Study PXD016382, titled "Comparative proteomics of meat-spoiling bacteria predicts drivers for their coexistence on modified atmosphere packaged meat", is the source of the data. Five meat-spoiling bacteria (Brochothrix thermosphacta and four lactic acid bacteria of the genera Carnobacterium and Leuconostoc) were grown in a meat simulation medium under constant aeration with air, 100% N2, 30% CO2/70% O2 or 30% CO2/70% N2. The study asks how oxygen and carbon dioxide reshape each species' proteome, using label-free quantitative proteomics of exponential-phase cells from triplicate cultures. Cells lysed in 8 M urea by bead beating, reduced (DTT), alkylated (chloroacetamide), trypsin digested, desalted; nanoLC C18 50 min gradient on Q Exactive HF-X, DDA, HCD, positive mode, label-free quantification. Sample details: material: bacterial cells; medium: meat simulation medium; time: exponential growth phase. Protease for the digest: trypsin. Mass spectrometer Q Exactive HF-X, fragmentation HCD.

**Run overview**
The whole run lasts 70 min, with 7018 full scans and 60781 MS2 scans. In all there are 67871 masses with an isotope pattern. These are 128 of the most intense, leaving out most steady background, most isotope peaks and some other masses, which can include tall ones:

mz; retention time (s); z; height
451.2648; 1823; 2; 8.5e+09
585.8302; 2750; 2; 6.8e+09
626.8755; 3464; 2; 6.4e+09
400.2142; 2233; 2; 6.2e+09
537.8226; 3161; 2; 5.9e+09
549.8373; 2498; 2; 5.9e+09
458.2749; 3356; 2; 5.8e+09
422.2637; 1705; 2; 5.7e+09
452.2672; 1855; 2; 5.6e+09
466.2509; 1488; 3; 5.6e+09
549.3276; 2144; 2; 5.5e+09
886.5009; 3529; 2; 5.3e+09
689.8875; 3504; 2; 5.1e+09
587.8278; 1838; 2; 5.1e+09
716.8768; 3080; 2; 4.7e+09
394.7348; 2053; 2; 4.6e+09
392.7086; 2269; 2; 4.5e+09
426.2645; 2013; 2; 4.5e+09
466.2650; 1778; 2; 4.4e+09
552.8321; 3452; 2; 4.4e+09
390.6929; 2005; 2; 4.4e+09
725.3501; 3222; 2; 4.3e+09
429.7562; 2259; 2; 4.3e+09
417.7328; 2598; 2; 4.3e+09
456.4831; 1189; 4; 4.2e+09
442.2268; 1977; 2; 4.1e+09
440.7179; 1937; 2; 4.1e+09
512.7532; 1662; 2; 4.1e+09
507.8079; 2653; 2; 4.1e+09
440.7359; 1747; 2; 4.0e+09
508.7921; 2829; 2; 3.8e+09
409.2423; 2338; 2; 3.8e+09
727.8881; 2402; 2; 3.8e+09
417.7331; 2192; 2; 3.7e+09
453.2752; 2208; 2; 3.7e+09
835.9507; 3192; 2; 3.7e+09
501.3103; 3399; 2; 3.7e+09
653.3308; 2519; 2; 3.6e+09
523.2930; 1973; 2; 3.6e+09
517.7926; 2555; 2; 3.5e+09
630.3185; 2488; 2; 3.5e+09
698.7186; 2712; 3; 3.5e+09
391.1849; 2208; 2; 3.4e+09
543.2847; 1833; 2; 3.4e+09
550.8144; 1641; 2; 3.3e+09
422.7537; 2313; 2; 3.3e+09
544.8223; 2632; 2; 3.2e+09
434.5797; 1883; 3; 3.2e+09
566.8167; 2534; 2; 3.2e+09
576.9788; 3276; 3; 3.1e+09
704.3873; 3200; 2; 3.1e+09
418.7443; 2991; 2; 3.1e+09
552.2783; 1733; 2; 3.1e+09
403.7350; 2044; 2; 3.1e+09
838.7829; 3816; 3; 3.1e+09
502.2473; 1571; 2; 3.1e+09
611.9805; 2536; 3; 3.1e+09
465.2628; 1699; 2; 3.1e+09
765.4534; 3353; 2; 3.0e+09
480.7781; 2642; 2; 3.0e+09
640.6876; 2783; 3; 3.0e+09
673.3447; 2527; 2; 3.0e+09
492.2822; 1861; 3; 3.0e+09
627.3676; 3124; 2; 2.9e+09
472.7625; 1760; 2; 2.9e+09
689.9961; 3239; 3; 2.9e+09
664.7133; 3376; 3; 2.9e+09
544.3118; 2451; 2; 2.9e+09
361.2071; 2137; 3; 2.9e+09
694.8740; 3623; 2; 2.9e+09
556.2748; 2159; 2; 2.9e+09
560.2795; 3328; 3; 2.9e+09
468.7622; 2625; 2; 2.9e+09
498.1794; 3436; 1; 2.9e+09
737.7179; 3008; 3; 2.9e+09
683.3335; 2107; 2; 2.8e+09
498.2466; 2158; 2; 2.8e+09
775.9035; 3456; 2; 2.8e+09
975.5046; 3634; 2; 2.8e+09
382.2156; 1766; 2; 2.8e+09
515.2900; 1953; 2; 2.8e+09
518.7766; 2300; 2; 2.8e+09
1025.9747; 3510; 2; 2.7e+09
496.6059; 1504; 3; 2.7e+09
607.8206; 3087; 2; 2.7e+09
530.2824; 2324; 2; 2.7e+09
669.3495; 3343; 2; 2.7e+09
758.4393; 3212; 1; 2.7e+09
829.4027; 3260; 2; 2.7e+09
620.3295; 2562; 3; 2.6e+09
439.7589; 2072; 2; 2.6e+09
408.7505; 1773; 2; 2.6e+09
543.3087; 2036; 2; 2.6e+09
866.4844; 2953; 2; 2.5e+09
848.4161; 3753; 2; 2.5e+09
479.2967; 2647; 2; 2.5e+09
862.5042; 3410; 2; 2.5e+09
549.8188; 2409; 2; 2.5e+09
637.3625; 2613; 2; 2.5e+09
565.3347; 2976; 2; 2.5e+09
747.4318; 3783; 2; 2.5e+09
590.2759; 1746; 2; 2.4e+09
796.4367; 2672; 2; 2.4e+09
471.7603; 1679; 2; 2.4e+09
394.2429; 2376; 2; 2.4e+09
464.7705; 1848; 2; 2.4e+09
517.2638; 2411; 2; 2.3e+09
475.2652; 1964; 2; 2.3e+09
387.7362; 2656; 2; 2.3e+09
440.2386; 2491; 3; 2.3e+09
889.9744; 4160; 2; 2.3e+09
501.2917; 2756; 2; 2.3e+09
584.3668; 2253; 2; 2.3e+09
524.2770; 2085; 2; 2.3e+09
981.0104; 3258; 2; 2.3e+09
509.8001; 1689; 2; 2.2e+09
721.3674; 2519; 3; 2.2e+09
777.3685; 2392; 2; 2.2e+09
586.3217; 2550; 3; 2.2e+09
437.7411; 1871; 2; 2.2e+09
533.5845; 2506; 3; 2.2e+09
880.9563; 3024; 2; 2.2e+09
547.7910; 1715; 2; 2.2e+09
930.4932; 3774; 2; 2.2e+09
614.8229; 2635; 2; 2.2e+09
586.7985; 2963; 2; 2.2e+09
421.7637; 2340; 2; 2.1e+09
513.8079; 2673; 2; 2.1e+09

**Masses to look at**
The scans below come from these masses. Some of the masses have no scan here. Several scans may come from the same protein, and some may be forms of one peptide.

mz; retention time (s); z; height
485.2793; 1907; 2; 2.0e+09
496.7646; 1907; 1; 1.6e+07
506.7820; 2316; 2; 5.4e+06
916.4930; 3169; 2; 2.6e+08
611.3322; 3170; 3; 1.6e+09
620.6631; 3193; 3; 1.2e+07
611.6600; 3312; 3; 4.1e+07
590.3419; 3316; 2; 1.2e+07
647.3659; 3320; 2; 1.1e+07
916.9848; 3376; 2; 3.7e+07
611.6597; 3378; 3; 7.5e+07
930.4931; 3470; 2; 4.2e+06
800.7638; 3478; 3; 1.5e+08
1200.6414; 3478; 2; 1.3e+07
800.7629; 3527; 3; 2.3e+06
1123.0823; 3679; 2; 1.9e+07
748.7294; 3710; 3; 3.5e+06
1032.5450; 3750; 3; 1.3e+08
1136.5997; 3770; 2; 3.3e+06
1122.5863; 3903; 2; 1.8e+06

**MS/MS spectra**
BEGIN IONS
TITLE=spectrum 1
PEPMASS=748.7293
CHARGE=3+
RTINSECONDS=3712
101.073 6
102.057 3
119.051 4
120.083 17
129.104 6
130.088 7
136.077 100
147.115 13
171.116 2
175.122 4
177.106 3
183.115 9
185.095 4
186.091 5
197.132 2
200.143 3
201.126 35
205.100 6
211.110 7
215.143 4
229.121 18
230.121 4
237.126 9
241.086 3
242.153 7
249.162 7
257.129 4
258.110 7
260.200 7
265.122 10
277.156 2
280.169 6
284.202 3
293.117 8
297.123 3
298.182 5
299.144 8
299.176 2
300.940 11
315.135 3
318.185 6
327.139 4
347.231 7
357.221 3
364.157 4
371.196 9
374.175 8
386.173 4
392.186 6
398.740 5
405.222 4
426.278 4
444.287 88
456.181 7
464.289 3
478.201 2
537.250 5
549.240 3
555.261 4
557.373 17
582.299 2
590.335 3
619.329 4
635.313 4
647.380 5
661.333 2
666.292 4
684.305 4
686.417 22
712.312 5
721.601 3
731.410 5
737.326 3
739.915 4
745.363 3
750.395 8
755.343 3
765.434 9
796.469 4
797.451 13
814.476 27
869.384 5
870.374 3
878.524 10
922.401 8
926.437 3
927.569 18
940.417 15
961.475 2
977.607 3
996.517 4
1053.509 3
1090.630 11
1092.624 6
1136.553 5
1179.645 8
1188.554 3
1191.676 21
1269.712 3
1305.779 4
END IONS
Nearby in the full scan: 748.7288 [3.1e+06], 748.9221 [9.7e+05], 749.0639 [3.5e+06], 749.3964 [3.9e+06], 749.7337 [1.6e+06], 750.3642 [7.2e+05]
Ion assignments:
147.115 → y1 +K
260.200 → y2 +I
347.231 → y3 +S
444.287 → y4 +P
557.373 → y5 +L
686.417 → y6 +E
814.476 → y7 +Q
927.569 → y8 +L
464.289 → y8^2
1090.630 → y9 +Y
1191.676 → y10 +T
229.121 → b2 +EV
392.186 → b3 +Y
869.384 → b7
940.417 → b8 +A
1053.509 → b9 +I
129.104 → y1-18
130.088 → y1-17
426.278 → y4-18
796.469 → y7-18
797.451 → y7-17
398.740 → y7-18^2
211.110 → b2-18
374.175 → b3-18
666.292 → b5-18
737.326 → b6-18
922.401 → b8-18
102.057 → a1
201.126 → a2
185.095 → PS internal
186.091 → AN internal
197.132 → IT-18 internal
215.143 → IT internal
237.126 → TY-28 internal
242.153 → LQ internal
249.162 → YL-28 internal
257.129 → ANA internal
258.110 → QE internal
265.122 → TY internal
277.156 → YL internal
280.169 → LPS-18 internal
293.117 → YE internal
297.123 → EAN-18 internal
298.182 → LPS internal
299.144 → YY-28 internal
299.176 → NAI internal
315.135 → EAN internal
327.139 → YY internal
364.157 → YEA internal
371.196 → LQE internal
386.173 → EANA internal
456.181 → YYE internal
478.201 → YEAN internal
101.073 → immonium Q
136.077 → immonium Y
Interpretation: EVYYEANAITYLQELPSIK - almost certain
Protein: Aldehyde-alcohol dehydrogenase (adhE, A0ABS7V234)
Looks chimeric with: GFLSDVIAEVYKR (2+), giving y1 175.122, b2 205.100, b3 318.185, y6 765.434, y7 878.524, y9 1092.624, y10 1179.645

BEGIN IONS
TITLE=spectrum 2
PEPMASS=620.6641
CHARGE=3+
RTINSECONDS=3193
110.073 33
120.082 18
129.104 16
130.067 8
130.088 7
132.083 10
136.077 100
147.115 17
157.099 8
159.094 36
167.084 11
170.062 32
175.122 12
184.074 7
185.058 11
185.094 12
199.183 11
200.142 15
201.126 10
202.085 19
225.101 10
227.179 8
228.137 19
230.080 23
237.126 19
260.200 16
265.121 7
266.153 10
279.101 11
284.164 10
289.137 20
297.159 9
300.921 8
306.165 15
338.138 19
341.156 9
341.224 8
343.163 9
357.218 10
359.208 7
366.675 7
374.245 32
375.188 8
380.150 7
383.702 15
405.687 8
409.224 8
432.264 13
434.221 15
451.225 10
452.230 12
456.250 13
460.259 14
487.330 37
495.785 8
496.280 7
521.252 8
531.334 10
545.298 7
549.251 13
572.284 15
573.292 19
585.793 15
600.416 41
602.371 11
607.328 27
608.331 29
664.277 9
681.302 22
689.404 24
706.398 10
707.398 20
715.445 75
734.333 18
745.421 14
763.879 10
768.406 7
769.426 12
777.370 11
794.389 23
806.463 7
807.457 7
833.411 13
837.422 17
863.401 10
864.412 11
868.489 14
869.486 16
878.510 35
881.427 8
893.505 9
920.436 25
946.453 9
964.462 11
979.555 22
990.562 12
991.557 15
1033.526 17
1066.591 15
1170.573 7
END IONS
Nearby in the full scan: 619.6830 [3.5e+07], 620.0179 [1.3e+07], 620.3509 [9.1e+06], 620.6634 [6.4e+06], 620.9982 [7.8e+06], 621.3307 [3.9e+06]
Ion assignments:
147.115 → y1 +K
260.200 → y2 +I
374.245 → y3 +N
487.330 → y4 +L
600.416 → y5 +L
715.445 → y6 +D
878.510 → y7 +Y
979.555 → y8 +T
1066.591 → y9 +S
202.085 → b2 +NS
681.302 → b6
341.156 → b6^2
794.389 → b7 +L
881.427 → b8 +S
129.104 → y1-18
130.088 → y1-17
357.218 → y3-17
184.074 → b2-18
185.058 → b2-17
297.159 → b3-18
549.251 → b5-18
664.277 → b6-17
777.370 → b7-17
964.462 → b9-18
341.224 → LLN internal
380.150 → TYD internal
452.230 → HNLS internal
456.250 → DLLN internal
110.073 → immonium H
136.077 → immonium Y
Interpretation: NSLS(fo)HNLSTYDLLNIK - highly likely
Protein: Aldehyde-alcohol dehydrogenase (adhE, A0ABS7V234)

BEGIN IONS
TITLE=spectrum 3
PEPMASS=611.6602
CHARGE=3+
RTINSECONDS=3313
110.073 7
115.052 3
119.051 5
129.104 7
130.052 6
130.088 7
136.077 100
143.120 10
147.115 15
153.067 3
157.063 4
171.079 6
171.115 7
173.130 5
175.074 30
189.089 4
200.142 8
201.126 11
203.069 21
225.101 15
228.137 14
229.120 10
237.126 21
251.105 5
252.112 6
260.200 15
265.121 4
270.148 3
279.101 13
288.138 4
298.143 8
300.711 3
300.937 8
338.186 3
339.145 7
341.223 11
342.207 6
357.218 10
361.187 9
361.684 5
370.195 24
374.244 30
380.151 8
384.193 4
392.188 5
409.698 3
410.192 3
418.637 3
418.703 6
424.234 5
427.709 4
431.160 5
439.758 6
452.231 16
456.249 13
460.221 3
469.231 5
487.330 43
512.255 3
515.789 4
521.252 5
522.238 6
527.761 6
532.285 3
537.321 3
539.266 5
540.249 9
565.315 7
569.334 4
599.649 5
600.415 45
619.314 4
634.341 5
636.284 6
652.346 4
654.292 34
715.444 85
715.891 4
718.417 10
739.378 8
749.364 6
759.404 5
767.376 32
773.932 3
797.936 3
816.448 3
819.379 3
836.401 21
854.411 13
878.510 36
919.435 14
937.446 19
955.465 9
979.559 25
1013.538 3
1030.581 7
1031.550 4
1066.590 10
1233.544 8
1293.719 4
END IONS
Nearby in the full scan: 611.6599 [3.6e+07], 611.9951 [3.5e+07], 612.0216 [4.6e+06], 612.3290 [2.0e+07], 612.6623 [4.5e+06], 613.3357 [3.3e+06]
Compared with scan 2, the neutral mass is about 27.01 Da lighter. Recurring here: that scan's y2, y3, y4, y5, y6, y7, y8 and y9. Moved by the same mass: that scan's b6 to 654.292, b7 to 767.376, b8 to 854.411.
Ion assignments:
147.115 → y1 +K
260.200 → y2 +I
374.244 → y3 +N
487.330 → y4 +L
600.415 → y5 +L
300.711 → y5^2
715.444 → y6 +D
878.510 → y7 +Y
439.758 → y7^2
979.559 → y8 +T
1066.590 → y9 +S
1293.719 → y11 +NL
715.891 → y12^2 +H
759.404 → y13^2 +S
203.069 → b2 +N(deam)S
540.249 → b5 +LSH
654.292 → b6 +N
767.376 → b7 +L
384.193 → b7^2
854.411 → b8 +S
427.709 → b8^2
955.465 → b9 +T
1233.544 → b11 +YD
129.104 → y1-18
130.088 → y1-17
357.218 → y3-17
298.143 → b3-18
522.238 → b5-18
636.284 → b6-18
749.364 → b7-18
836.401 → b8-18
418.703 → b8-18^2
937.446 → b9-18
469.231 → b9-18^2
175.074 → a2
512.255 → a5
739.378 → a7
171.079 → ST-18 internal
173.130 → SL-28 internal
189.089 → ST internal
200.142 → NL-28 internal
201.126 → SL internal
225.101 → SH internal
228.137 → NL internal
229.120 → DL internal
237.126 → TY-28 internal
251.105 → YD-28 internal
252.112 → HN internal
265.121 → TY internal
279.101 → YD internal
338.186 → LSH internal
339.145 → SHN internal
341.223 → LLN internal
342.207 → DLL internal
380.151 → TYD internal
392.188 → YDL internal
452.231 → LSHN internal
456.249 → DLLN internal
110.073 → immonium H
136.077 → immonium Y
Interpretation: N(deam)SLSHNLSTYDLLNIK - almost certain
Protein: Aldehyde-alcohol dehydrogenase (adhE, A0ABS7V234)

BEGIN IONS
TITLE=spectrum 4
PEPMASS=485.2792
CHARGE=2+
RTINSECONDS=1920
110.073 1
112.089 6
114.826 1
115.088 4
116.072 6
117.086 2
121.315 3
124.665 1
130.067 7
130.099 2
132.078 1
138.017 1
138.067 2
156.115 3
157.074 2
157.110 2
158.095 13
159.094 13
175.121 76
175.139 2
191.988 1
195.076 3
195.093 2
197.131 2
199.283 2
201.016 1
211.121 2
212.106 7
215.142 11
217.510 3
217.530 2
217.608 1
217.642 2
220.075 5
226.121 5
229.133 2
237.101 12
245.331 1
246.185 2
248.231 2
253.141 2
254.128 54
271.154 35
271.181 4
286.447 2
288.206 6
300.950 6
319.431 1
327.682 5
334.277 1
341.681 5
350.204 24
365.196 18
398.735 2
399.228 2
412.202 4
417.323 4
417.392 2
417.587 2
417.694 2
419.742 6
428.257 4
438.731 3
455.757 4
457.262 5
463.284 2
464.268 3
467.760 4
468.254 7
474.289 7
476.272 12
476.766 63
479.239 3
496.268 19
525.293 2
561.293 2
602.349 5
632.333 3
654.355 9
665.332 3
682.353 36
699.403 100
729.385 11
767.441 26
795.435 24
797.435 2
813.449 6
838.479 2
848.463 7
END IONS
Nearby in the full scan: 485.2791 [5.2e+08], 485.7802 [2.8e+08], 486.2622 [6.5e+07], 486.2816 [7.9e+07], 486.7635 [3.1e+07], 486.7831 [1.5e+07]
Ion assignments:
175.121 → y1 +R
288.206 → y2 +I
474.289 → y3 +W
602.349 → y4 +Q
699.403 → y5 +P
350.204 → y5^2
428.257 → y6^2 +R
271.154 → b2 +NR
496.268 → b4 +PQ
682.353 → b5 +W
341.681 → b5^2
795.435 → b6 +I
157.110 → y1-18
158.095 → y1-17
271.181 → y2-17
457.262 → y3-17
838.479 → y6-17
419.742 → y6-17^2
253.141 → b2-18
254.128 → b2-17
479.239 → b4-17
665.332 → b5-17
654.355 → a5
767.441 → a6
476.272 → parent-18^2
476.766 → parent-17^2
226.121 → PQ internal
412.202 → PQW internal
525.293 → PQWI internal
112.089 → immonium R-17
159.094 → immonium W
Interpretation: NRPQWIR - almost certain
Protein: Aldehyde-alcohol dehydrogenase (adhE, A0ABS7V234)

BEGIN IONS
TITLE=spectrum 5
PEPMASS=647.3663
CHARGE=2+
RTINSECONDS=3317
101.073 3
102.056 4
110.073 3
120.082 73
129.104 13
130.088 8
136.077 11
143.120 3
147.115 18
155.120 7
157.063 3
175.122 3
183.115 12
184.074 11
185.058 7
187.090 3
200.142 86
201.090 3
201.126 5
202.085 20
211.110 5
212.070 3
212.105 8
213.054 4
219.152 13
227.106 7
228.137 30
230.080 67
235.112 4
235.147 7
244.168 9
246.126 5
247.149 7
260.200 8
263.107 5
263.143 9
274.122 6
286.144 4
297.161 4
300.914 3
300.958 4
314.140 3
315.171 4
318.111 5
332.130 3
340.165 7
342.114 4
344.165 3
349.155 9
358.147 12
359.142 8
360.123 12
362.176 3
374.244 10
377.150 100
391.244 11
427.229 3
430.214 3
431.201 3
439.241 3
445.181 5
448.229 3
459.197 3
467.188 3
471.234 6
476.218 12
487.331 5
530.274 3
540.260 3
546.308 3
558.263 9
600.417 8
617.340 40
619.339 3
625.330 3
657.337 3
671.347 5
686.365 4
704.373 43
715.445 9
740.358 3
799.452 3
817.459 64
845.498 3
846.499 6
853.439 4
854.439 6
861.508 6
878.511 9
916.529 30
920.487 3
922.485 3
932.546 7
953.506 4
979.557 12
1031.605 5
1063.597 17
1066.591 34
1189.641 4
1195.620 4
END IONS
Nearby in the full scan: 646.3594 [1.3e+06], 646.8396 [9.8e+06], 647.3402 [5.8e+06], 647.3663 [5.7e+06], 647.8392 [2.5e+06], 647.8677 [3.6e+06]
Relative to scan 3, the neutral mass is about 539.24 Da lighter. Recurring here: that scan's y2, y3, y4, y5, y6, y7, y8 and y9. Moved by the same mass: scan 3's b7 to 228.137 (b2 here), b8 to 315.171 (b3 here).
Ion assignments:
147.115 → y1 +K
260.200 → y2 +I
374.244 → y3 +N
487.331 → y4 +L
600.417 → y5 +L
715.445 → y6 +D
878.511 → y7 +Y
979.557 → y8 +T
1066.591 → y9 +S
228.137 → b2 +NL
315.171 → b3 +S
920.487 → b8
129.104 → y1-18
130.088 → y1-17
211.110 → b2-17
297.161 → b3-18
200.142 → a2
136.077 → immonium Y
Interpretation: NLSTYDLLNIK - almost certain
Protein: Aldehyde-alcohol dehydrogenase (adhE, A0ABS7V234)

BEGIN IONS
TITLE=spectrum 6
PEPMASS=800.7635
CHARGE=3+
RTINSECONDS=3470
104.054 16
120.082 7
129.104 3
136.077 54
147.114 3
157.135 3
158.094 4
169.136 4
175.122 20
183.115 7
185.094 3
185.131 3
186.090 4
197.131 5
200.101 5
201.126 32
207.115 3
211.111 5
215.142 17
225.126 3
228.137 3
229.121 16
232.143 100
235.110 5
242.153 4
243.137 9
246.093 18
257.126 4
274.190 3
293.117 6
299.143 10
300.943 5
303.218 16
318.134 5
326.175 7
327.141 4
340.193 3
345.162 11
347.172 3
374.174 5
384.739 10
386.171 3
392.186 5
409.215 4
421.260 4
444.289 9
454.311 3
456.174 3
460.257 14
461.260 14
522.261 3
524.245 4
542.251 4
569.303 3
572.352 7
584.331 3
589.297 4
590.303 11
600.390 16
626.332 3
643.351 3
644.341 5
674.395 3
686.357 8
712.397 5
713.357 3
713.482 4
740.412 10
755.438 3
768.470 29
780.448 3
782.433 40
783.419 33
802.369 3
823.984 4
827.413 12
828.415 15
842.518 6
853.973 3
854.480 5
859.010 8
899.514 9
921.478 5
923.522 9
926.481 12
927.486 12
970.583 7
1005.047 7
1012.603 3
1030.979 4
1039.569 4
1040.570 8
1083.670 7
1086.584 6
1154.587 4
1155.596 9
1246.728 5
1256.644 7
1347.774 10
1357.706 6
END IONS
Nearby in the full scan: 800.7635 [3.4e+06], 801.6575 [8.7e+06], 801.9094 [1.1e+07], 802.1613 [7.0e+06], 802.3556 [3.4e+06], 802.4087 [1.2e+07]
Against scan 1, this peptide measures about 156.10 Da heavier. Recurring here: that scan's b2 and b3. Shifted by that mass: scan 1's y1 to 303.218 (y2 here), y4 to 600.390 (y5 here), y5 to 713.482 (y6 here), y6 to 842.518 (y7 here), y7 to 970.583 (y8 here).
Ion assignments:
175.122 → y1 +R
303.218 → y2 +K
600.390 → y5 +PSI
713.482 → y6 +L
842.518 → y7 +E
970.583 → y8 +Q
1083.670 → y9 +L
1246.728 → y10 +Y
1347.774 → y11 +T
674.395 → y11^2
859.010 → y15^2
923.522 → y16^2 +E
1005.047 → y17^2 +Y
1086.584 → y18^2 +Y
229.121 → b2 +EV
392.186 → b3 +Y
158.094 → y1-17
211.111 → b2-18
374.174 → b3-18
201.126 → a2
257.126 → ANA internal
340.193 → ELP internal
386.171 → EANA internal
136.077 → immonium Y
Interpretation: EVYYEANAITYLQELPSIKR - almost certain
Protein: Aldehyde-alcohol dehydrogenase (adhE, A0ABS7V234)
Looks chimeric with: ELTTDLVDQYFVR (2+), giving b2 243.137, y2 274.190, y3 421.260, y4 584.331, y6 827.413, y7 926.481, y8 1039.569

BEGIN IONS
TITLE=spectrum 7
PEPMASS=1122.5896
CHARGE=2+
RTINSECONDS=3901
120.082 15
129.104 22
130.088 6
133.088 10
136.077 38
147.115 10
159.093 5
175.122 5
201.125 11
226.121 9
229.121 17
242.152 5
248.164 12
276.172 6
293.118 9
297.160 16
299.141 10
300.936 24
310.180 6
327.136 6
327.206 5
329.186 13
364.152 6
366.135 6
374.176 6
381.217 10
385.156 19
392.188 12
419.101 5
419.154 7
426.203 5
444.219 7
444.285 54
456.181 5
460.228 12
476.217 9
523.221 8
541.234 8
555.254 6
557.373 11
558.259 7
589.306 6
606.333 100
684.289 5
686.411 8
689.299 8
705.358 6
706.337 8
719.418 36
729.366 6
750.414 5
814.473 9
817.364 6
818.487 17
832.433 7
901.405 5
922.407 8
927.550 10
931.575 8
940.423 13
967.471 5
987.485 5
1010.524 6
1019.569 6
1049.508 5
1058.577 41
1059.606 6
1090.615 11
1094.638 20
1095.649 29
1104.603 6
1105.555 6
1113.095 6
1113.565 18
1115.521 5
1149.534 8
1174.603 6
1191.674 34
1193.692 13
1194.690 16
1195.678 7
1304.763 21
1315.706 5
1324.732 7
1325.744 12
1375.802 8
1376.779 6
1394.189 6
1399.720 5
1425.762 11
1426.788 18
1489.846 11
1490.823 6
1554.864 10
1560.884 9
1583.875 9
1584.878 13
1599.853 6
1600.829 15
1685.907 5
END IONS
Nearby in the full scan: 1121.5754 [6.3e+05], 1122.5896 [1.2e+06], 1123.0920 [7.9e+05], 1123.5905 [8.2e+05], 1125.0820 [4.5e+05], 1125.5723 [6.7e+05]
Same neutral mass as scan 1, at another charge, but 3 min later. Shared peaks include that scan's y1, y4, y5, y6, y7, y8, y9 and y10.
Ion assignments:
147.115 → y1 +K
444.285 → y4 +PSI
557.373 → y5 +L
686.411 → y6 +E
814.473 → y7 +Q
927.550 → y8 +L
1090.615 → y9 +Y
1191.674 → y10 +T
1304.763 → y11 +I
1375.802 → y12 +A
1489.846 → y13 +N
1560.884 → y14 +A
229.121 → b2 +EV
392.188 → b3 +Y
555.254 → b4 +Y
684.289 → b5 +E
940.423 → b8 +ANA
129.104 → y1-18
130.088 → y1-17
374.176 → b3-18
922.407 → b8-18
201.125 → a2
1113.565 → parent-18^2
456.181 → YYE internal
136.077 → immonium Y
Interpretation: EVYYEANAITYLQELPSIK - almost certain
Protein: Aldehyde-alcohol dehydrogenase (adhE, A0ABS7V234)

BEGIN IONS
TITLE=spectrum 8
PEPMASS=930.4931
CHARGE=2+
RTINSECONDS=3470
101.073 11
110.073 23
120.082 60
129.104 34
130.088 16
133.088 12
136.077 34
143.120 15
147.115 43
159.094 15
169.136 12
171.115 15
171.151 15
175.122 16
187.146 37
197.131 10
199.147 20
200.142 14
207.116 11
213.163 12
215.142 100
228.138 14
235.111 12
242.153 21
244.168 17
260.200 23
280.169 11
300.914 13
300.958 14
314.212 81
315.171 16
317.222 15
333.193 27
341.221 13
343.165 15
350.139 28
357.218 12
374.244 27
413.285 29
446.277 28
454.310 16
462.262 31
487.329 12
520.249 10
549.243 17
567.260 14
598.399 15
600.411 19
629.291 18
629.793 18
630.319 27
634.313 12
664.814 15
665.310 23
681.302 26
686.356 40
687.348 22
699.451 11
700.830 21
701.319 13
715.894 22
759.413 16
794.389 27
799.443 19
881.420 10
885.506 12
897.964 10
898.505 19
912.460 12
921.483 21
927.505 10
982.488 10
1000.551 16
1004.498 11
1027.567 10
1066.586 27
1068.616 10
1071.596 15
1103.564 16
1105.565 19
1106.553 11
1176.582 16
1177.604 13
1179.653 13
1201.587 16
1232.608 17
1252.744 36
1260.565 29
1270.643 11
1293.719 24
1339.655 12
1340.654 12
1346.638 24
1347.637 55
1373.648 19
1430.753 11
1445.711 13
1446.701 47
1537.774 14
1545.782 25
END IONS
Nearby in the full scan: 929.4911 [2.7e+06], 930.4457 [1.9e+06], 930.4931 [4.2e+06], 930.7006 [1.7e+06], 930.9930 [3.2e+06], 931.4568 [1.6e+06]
Same neutral mass as scan 2, at another charge, but 5 min later. A modification may sit on another residue here, which would move the fragments between the two sites. Shared peaks include that scan's b7, b8, y1, y2, y3, y4, y5 and y9.
Ion assignments:
147.115 → y1 +K
260.200 → y2 +I
374.244 → y3 +N
487.329 → y4 +L
600.411 → y5 +L
1066.586 → y9
1293.719 → y11 +NL
715.894 → y12^2 +H
759.413 → y13^2 +S
343.165 → b3 +(fo)-NSL
567.260 → b5 +SH
681.302 → b6 +N
794.389 → b7 +L
881.420 → b8 +S
1260.565 → b11 +TYD
1373.648 → b12 +L
129.104 → y1-18
130.088 → y1-17
357.218 → y3-17
549.243 → b5-18
315.171 → a3
921.483 → parent-18^2
341.221 → LLN internal
454.310 → LLNI internal
110.073 → immonium H
136.077 → immonium Y
Interpretation: (fo)-NSLSHNLSTYDLLNIK - more likely than not or NS(fo)LSHNLSTYDLLNIK - less likely
Same sequence; the site is what is uncertain.
Protein: Aldehyde-alcohol dehydrogenase (adhE, A0ABS7V234)

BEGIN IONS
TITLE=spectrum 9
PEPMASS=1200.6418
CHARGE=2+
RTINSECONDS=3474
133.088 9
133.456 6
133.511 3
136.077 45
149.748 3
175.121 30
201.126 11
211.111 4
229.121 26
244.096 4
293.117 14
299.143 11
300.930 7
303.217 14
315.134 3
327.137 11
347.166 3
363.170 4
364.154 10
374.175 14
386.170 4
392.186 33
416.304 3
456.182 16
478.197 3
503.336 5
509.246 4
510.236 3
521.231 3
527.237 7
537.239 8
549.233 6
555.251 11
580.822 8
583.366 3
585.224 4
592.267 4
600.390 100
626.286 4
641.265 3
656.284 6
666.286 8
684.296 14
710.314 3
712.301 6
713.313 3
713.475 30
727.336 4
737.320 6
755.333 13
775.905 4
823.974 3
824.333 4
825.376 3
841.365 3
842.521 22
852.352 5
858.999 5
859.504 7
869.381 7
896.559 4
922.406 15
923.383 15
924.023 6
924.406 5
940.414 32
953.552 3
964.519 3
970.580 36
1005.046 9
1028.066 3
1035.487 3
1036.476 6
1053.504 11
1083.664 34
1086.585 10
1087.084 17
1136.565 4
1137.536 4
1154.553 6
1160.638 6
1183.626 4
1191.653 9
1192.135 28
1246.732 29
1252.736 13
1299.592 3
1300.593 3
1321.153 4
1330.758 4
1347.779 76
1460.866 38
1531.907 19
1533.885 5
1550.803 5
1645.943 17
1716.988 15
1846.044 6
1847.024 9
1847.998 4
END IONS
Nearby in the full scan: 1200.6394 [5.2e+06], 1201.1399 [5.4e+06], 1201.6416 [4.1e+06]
The same neutral mass as scan 6, in a different charge state and at about the same time. The peaks in common include that scan's y7, y8, y9, y10, y11, y15^2, y17^2 and y18^2.
Ion assignments:
175.121 → y1 +R
303.217 → y2 +K
416.304 → y3 +I
503.336 → y4 +S
600.390 → y5 +P
713.475 → y6 +L
842.521 → y7 +E
970.580 → y8 +Q
1083.664 → y9 +L
1246.732 → y10 +Y
1347.779 → y11 +T
1460.866 → y12 +I
1531.907 → y13 +A
1645.943 → y14 +N
1716.988 → y15 +A
858.999 → y15^2
1846.044 → y16 +E
1005.046 → y17^2 +Y
1086.585 → y18^2 +Y
229.121 → b2 +EV
392.186 → b3 +Y
555.251 → b4 +Y
684.296 → b5 +E
755.333 → b6 +A
869.381 → b7 +N
940.414 → b8 +A
1053.504 → b9 +I
1154.553 → b10 +T
583.366 → y5-17
953.552 → y8-17
1330.758 → y11-17
211.111 → b2-18
374.175 → b3-18
537.239 → b4-18
666.286 → b5-18
737.320 → b6-18
852.352 → b7-17
922.406 → b8-18
923.383 → b8-17
1035.487 → b9-18
1036.476 → b9-17
1300.593 → b11-17
201.126 → a2
727.336 → a6
1192.135 → parent-17^2
293.117 → YE internal
299.143 → YY-28 internal
315.134 → EAN internal
327.137 → YY internal
364.154 → YEA internal
386.170 → EANA internal
456.182 → YYE internal
478.197 → YEAN internal
136.077 → immonium Y
859.504 → y15^2 M+1
1087.084 → y18^2 M+1
Interpretation: EVYYEANAITYLQELPSIKR - almost certain
Protein: Aldehyde-alcohol dehydrogenase (adhE, A0ABS7V234)

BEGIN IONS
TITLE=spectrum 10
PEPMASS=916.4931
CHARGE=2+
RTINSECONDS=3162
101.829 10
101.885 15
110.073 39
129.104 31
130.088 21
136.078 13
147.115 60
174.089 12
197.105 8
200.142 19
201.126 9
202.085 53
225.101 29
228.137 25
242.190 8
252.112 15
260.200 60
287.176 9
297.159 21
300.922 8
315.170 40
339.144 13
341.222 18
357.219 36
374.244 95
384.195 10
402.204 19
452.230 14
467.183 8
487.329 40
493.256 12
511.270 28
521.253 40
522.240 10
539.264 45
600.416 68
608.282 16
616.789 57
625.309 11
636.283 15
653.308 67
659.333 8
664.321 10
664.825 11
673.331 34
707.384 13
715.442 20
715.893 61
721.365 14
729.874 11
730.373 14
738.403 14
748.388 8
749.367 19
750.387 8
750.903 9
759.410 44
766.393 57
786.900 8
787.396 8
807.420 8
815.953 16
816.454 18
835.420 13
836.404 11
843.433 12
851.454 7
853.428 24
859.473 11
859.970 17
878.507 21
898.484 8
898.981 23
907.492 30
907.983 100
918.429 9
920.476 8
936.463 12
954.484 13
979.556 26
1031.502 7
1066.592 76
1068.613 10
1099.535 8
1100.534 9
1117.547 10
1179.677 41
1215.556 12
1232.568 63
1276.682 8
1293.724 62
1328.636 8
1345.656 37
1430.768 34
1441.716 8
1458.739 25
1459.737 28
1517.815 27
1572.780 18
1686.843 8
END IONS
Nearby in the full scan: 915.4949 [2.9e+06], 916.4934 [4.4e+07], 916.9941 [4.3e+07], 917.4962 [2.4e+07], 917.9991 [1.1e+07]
Relative to scan 3, this peptide measures about 0.99 Da lighter. The peaks in common include scan 3's y5, y6, y7, y8, y9, y11, y12^2 and y13^2. Moved by the same mass: scan 3's b2 to 202.085, b5 to 539.264, b6 to 653.308, b7 to 766.393, b8 to 853.428.
Ion assignments:
147.115 → y1 +K
260.200 → y2 +I
374.244 → y3 +N
487.329 → y4 +L
600.416 → y5 +L
715.442 → y6 +D
878.507 → y7 +Y
979.556 → y8 +T
1066.592 → y9 +S
1179.677 → y10 +L
1293.724 → y11 +N
715.893 → y12^2 +H
1517.815 → y13 +S
759.410 → y13^2
815.953 → y14^2 +L
859.473 → y15^2 +S
202.085 → b2 +NS
315.170 → b3 +L
402.204 → b4 +S
539.264 → b5 +H
653.308 → b6 +N
766.393 → b7 +L
853.428 → b8 +S
954.484 → b9 +T
1117.547 → b10 +Y
1232.568 → b11 +D
616.789 → b11^2
1345.656 → b12 +L
673.331 → b12^2
1458.739 → b13 +L
729.874 → b13^2
1572.780 → b14 +N
786.900 → b14^2
843.433 → b15^2 +I
129.104 → y1-18
130.088 → y1-17
242.190 → y2-18
357.219 → y3-17
1276.682 → y11-17
707.384 → y12-17^2
750.903 → y13-17^2
297.159 → b3-18
384.195 → b4-18
521.253 → b5-18
522.240 → b5-17
636.283 → b6-17
748.388 → b7-18
749.367 → b7-17
835.420 → b8-18
836.404 → b8-17
936.463 → b9-18
1099.535 → b10-18
1328.636 → b12-17
664.321 → b12-18^2
1441.716 → b13-17
721.365 → b13-17^2
174.089 → a2
287.176 → a3
511.270 → a5
625.309 → a6
738.403 → a7
907.492 → parent-18^2
907.983 → parent-17^2
197.105 → SH-28 internal
200.142 → NL-28 internal
201.126 → SL internal
225.101 → SH internal
228.137 → NL internal
252.112 → HN internal
339.144 → SHN internal
341.222 → LLN internal
452.230 → LSHN internal
467.183 → STYD internal
110.073 → immonium H
136.078 → immonium Y
664.825 → b12-18^2 M+1
730.373 → b13^2 M+1
787.396 → b14^2 M+1
816.454 → y14^2 M+1
859.970 → y15^2 M+1
1100.534 → b10-18 M+1
1459.737 → b13 M+1
Interpretation: NSLSHNLSTYDLLNIK - almost certain
Protein: Aldehyde-alcohol dehydrogenase (adhE, A0ABS7V234)

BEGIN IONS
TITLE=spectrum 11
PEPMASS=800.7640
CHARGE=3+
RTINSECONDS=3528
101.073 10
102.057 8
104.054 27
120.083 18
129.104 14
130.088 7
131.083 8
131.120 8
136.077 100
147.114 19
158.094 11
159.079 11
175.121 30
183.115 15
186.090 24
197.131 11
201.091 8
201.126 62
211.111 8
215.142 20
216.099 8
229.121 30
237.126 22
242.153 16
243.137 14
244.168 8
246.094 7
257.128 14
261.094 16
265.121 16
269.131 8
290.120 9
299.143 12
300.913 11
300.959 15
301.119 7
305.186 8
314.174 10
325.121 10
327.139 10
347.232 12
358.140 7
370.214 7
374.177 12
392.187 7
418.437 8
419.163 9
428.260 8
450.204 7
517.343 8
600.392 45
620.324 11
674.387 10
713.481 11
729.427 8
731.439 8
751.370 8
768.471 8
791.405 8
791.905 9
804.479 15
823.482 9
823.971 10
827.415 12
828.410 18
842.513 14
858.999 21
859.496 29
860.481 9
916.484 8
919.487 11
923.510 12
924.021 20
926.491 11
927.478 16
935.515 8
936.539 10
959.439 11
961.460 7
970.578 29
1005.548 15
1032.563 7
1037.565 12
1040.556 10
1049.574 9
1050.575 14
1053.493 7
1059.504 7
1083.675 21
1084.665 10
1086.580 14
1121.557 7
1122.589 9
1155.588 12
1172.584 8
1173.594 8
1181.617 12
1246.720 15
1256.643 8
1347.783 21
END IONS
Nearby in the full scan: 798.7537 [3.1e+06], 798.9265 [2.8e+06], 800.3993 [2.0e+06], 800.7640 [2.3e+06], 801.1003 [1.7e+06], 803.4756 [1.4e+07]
Same neutral mass as scan 9, in a different charge state. Recurring here: that scan's y6, y7, y8, y9, y10, y11, y15^2 and y18^2.
Ion assignments:
175.121 → y1 +R
600.392 → y5
713.481 → y6 +L
842.513 → y7 +E
970.578 → y8 +Q
1083.675 → y9 +L
1246.720 → y10 +Y
1347.783 → y11 +T
674.387 → y11^2
823.482 → y14^2 +NAI
858.999 → y15^2 +A
923.510 → y16^2 +E
1086.580 → y18^2 +YY
229.121 → b2 +EV
392.187 → b3 +Y
1053.493 → b9
158.094 → y1-17
211.111 → b2-18
374.177 → b3-18
102.057 → a1
201.126 → a2
257.128 → ANA internal
370.214 → ANAI internal
101.073 → immonium Q
136.077 → immonium Y
859.496 → y15^2 M+1
Interpretation: EVYYEANAITYLQELPSIKR - almost certain
Protein: Aldehyde-alcohol dehydrogenase (adhE, A0ABS7V234)

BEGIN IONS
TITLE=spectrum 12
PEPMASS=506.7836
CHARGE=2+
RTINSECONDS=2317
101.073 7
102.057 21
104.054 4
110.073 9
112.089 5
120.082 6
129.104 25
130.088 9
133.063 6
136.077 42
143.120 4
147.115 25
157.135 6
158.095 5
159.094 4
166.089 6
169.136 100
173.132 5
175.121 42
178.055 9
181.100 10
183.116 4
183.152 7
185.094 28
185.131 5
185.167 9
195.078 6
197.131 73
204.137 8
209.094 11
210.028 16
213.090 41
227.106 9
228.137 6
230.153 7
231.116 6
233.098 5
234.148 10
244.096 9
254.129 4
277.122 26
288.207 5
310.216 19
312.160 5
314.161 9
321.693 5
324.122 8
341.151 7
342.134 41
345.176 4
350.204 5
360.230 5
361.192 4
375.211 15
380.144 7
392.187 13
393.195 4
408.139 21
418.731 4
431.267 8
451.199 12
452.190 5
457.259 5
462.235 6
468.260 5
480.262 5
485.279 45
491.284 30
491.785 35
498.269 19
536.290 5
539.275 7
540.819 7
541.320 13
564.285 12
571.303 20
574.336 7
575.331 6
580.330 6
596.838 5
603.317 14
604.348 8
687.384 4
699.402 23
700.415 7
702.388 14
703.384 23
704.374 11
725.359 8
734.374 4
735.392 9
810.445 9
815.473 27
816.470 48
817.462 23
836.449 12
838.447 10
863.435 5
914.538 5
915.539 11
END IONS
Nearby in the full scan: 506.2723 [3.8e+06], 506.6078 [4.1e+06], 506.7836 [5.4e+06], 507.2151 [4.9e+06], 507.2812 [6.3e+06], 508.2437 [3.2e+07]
Ion assignments: -
Interpretation: unassigned

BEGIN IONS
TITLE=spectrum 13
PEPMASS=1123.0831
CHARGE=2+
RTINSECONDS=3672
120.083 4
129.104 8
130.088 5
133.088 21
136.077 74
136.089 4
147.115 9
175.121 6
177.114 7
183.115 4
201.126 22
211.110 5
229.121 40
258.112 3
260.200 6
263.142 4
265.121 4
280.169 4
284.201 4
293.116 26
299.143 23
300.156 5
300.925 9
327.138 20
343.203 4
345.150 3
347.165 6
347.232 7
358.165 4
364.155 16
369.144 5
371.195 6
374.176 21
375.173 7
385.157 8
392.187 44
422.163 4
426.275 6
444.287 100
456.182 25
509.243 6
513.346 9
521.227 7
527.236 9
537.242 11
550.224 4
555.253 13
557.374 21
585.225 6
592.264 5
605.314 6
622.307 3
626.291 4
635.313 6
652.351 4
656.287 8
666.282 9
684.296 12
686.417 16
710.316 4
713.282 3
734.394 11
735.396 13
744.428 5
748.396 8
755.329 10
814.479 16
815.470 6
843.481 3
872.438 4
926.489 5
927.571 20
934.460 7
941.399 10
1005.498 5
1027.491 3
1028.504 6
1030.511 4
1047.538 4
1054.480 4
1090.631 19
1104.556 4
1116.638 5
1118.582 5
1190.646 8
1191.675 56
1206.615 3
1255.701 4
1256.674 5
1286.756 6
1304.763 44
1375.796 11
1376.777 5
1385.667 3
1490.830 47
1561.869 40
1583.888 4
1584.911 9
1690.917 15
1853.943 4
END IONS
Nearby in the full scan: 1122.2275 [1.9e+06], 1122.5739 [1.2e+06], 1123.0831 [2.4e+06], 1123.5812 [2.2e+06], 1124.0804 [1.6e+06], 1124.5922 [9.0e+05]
Relative to scan 1, this peptide measures about 0.99 Da heavier. The peaks in common include that scan's y3, y4, y5, y6, y7, y8, y9 and y10. Shifted by that mass: that scan's b8 to 941.399, b9 to 1054.480.
Ion assignments:
147.115 → y1 +K
260.200 → y2 +I
347.232 → y3 +S
444.287 → y4 +P
557.374 → y5 +L
686.417 → y6 +E
814.479 → y7 +Q
927.571 → y8 +L
1090.631 → y9 +Y
1191.675 → y10 +T
1304.763 → y11 +I
1375.796 → y12 +A
1490.830 → y13 +N(deam)
1561.869 → y14 +A
1690.917 → y15 +E
229.121 → b2 +EV
392.187 → b3 +Y
555.253 → b4 +Y
684.296 → b5 +E
755.329 → b6 +A
941.399 → b8 +N(deam)A
1054.480 → b9 +I
129.104 → y1-18
130.088 → y1-17
426.275 → y4-18
1286.756 → y11-18
211.110 → b2-18
374.176 → b3-18
537.242 → b4-18
666.282 → b5-18
201.126 → a2
258.112 → QE internal
263.142 → VY internal
265.121 → TY internal
293.116 → YE internal
299.143 → YY-28 internal
327.138 → YY internal
364.155 → YEA internal
371.195 → LQE internal
456.182 → YYE internal
136.077 → immonium Y
Interpretation: EVYYEAN(deam)AITYLQELPSIK - almost certain
Protein: Aldehyde-alcohol dehydrogenase (adhE, A0ABS7V234)

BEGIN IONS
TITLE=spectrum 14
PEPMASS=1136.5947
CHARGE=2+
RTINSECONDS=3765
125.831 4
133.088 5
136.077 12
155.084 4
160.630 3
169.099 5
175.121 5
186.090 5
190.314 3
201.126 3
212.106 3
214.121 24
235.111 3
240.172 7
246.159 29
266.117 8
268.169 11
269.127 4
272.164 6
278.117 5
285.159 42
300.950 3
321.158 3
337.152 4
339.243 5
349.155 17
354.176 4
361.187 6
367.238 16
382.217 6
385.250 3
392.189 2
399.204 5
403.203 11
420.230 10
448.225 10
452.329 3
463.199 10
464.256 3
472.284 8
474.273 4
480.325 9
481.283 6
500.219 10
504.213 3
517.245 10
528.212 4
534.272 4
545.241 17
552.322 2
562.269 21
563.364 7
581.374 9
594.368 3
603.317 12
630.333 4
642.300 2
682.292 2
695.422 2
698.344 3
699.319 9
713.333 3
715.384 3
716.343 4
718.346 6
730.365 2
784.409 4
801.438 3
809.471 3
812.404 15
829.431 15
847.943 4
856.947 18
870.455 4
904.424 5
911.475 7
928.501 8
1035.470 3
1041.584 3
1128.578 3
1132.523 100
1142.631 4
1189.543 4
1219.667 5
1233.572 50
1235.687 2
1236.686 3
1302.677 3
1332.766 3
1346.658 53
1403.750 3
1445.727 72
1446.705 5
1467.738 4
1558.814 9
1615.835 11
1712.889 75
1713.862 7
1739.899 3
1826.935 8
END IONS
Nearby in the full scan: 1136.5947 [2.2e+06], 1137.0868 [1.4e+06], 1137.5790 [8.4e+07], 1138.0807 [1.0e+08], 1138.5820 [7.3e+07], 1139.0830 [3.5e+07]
Ion assignments:
472.284 → y4
1219.667 → y10
1332.766 → y11 +I
392.189 → b3 +EVY
1035.470 → b9-18
201.126 → a2
136.077 → immonium Y
Interpretation: EVYYEANAITYLQELPSIK(fo) - less likely
Protein: Aldehyde-alcohol dehydrogenase (adhE, A0ABS7V234), if the peptide is right

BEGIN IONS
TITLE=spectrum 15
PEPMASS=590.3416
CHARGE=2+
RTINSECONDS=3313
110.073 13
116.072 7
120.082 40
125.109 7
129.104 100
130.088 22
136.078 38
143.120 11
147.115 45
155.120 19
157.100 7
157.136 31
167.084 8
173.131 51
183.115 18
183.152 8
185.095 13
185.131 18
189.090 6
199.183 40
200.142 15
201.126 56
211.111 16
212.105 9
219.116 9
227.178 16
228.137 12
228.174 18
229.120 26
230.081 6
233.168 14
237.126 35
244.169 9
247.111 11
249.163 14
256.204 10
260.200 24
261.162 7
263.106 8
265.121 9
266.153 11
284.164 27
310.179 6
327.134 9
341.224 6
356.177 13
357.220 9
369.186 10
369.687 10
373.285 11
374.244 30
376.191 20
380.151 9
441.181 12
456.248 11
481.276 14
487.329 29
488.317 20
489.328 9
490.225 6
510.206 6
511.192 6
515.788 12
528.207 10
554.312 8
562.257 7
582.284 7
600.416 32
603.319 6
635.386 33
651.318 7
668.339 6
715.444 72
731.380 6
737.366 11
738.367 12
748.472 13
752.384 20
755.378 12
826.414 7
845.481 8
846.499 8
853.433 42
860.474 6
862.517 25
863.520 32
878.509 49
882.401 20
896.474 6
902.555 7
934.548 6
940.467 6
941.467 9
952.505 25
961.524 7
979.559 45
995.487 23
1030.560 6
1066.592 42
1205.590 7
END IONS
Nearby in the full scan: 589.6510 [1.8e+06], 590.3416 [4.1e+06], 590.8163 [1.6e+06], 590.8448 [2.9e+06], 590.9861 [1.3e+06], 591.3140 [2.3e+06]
Relative to scan 5, the neutral mass is about 114.05 Da lighter. Recurring here: scan 5's y2, y3, y4, y5, y6, y7, y8 and y9. Shifted by that mass: that scan's b3 to 201.126 (b2 here).
Ion assignments:
147.115 → y1 +K
260.200 → y2 +I
374.244 → y3 +N
487.329 → y4 +L
600.416 → y5 +L
715.444 → y6 +D
878.509 → y7 +Y
979.559 → y8 +T
1066.592 → y9 +S
201.126 → b2 +LS
129.104 → y1-18
130.088 → y1-17
357.220 → y3-17
481.276 → y8-18^2
183.115 → b2-18
284.164 → b3-18
562.257 → b5-18
173.131 → a2
341.224 → LLN internal
380.151 → TYD internal
456.248 → DLLN internal
136.078 → immonium Y
Interpretation: LSTYDLLNIK - almost certain
Protein: Aldehyde-alcohol dehydrogenase (adhE, A0ABS7V234)

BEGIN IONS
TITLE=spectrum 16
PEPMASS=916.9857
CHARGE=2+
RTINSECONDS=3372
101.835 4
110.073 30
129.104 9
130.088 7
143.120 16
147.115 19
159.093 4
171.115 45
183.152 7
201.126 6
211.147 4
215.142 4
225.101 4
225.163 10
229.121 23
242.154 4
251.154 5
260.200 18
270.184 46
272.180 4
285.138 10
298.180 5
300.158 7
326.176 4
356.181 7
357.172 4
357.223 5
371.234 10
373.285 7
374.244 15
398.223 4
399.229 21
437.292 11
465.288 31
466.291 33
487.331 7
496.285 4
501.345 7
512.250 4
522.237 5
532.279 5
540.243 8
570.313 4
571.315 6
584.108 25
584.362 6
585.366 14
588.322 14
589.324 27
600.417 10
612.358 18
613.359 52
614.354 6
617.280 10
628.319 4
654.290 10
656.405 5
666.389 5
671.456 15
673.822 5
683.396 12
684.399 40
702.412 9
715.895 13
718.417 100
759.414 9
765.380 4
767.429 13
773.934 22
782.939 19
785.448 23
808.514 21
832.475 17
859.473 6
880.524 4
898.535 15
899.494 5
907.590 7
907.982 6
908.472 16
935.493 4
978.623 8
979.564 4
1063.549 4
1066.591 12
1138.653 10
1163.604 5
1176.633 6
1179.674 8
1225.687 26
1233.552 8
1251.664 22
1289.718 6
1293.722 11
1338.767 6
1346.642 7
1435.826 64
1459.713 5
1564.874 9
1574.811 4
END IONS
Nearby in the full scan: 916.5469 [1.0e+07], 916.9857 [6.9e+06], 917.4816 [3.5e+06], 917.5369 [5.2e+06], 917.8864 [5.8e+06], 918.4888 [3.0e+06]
Same neutral mass as scan 3, at another charge. Recurring here: that scan's y3, y4, y5, y8, y9, y11, y12^2 and y13^2.
Ion assignments:
147.115 → y1 +K
260.200 → y2 +I
374.244 → y3 +N
487.331 → y4 +L
600.417 → y5 +L
979.564 → y8 +TYD
1066.591 → y9 +S
1179.674 → y10 +L
1293.722 → y11 +N
715.895 → y12^2 +H
759.414 → y13^2 +S
859.473 → y15^2 +SL
540.243 → b5
654.290 → b6 +N
1233.552 → b11
617.280 → b11^2
1346.642 → b12 +L
673.822 → b12^2
1459.713 → b13 +L
129.104 → y1-18
130.088 → y1-17
357.223 → y3-17
522.237 → b5-18
512.250 → a5
907.982 → parent-18^2
908.472 → parent-17^2
110.073 → immonium H
Interpretation: N(deam)SLSHNLSTYDLLNIK - almost certain
Protein: Aldehyde-alcohol dehydrogenase (adhE, A0ABS7V234)

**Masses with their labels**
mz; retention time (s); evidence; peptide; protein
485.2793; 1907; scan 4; NRPQWIR; adhE
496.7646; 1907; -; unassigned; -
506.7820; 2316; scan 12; unassigned; -
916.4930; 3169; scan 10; NSLSHNLSTYDLLNIK; adhE
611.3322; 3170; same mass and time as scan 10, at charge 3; NSLSHNLSTYDLLNIK; adhE
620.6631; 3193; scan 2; NSLS(fo)HNLSTYDLLNIK; adhE
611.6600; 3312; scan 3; N(deam)SLSHNLSTYDLLNIK; adhE
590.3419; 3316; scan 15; LSTYDLLNIK; adhE
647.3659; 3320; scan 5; NLSTYDLLNIK; adhE
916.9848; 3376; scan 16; N(deam)SLSHNLSTYDLLNIK; adhE
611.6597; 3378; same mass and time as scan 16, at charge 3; N(deam)SLSHNLSTYDLLNIK; adhE
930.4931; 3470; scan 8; (fo)-NSLSHNLSTYDLLNIK (site uncertain); adhE
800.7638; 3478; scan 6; EVYYEANAITYLQELPSIKR; adhE
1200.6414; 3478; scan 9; EVYYEANAITYLQELPSIKR; adhE
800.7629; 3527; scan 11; EVYYEANAITYLQELPSIKR; adhE
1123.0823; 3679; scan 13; EVYYEAN(deam)AITYLQELPSIK; adhE
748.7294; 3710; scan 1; EVYYEANAITYLQELPSIK; adhE
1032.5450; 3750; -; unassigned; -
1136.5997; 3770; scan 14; EVYYEANAITYLQELPSIK(fo) (only a guess); adhE, if the peptide is right
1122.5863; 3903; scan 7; EVYYEANAITYLQELPSIK; adhE

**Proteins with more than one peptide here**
- Scans 1, 2, 3, 4, 5, 6, 7, 8, 9, 10, 11, 13, 15 and 16: 6 peptides of Aldehyde-alcohol dehydrogenase (adhE, A0ABS7V234). These scans cover residues 451-466, 473-479 and 483-502 of its 900 residues. Scan 14 may belong here too.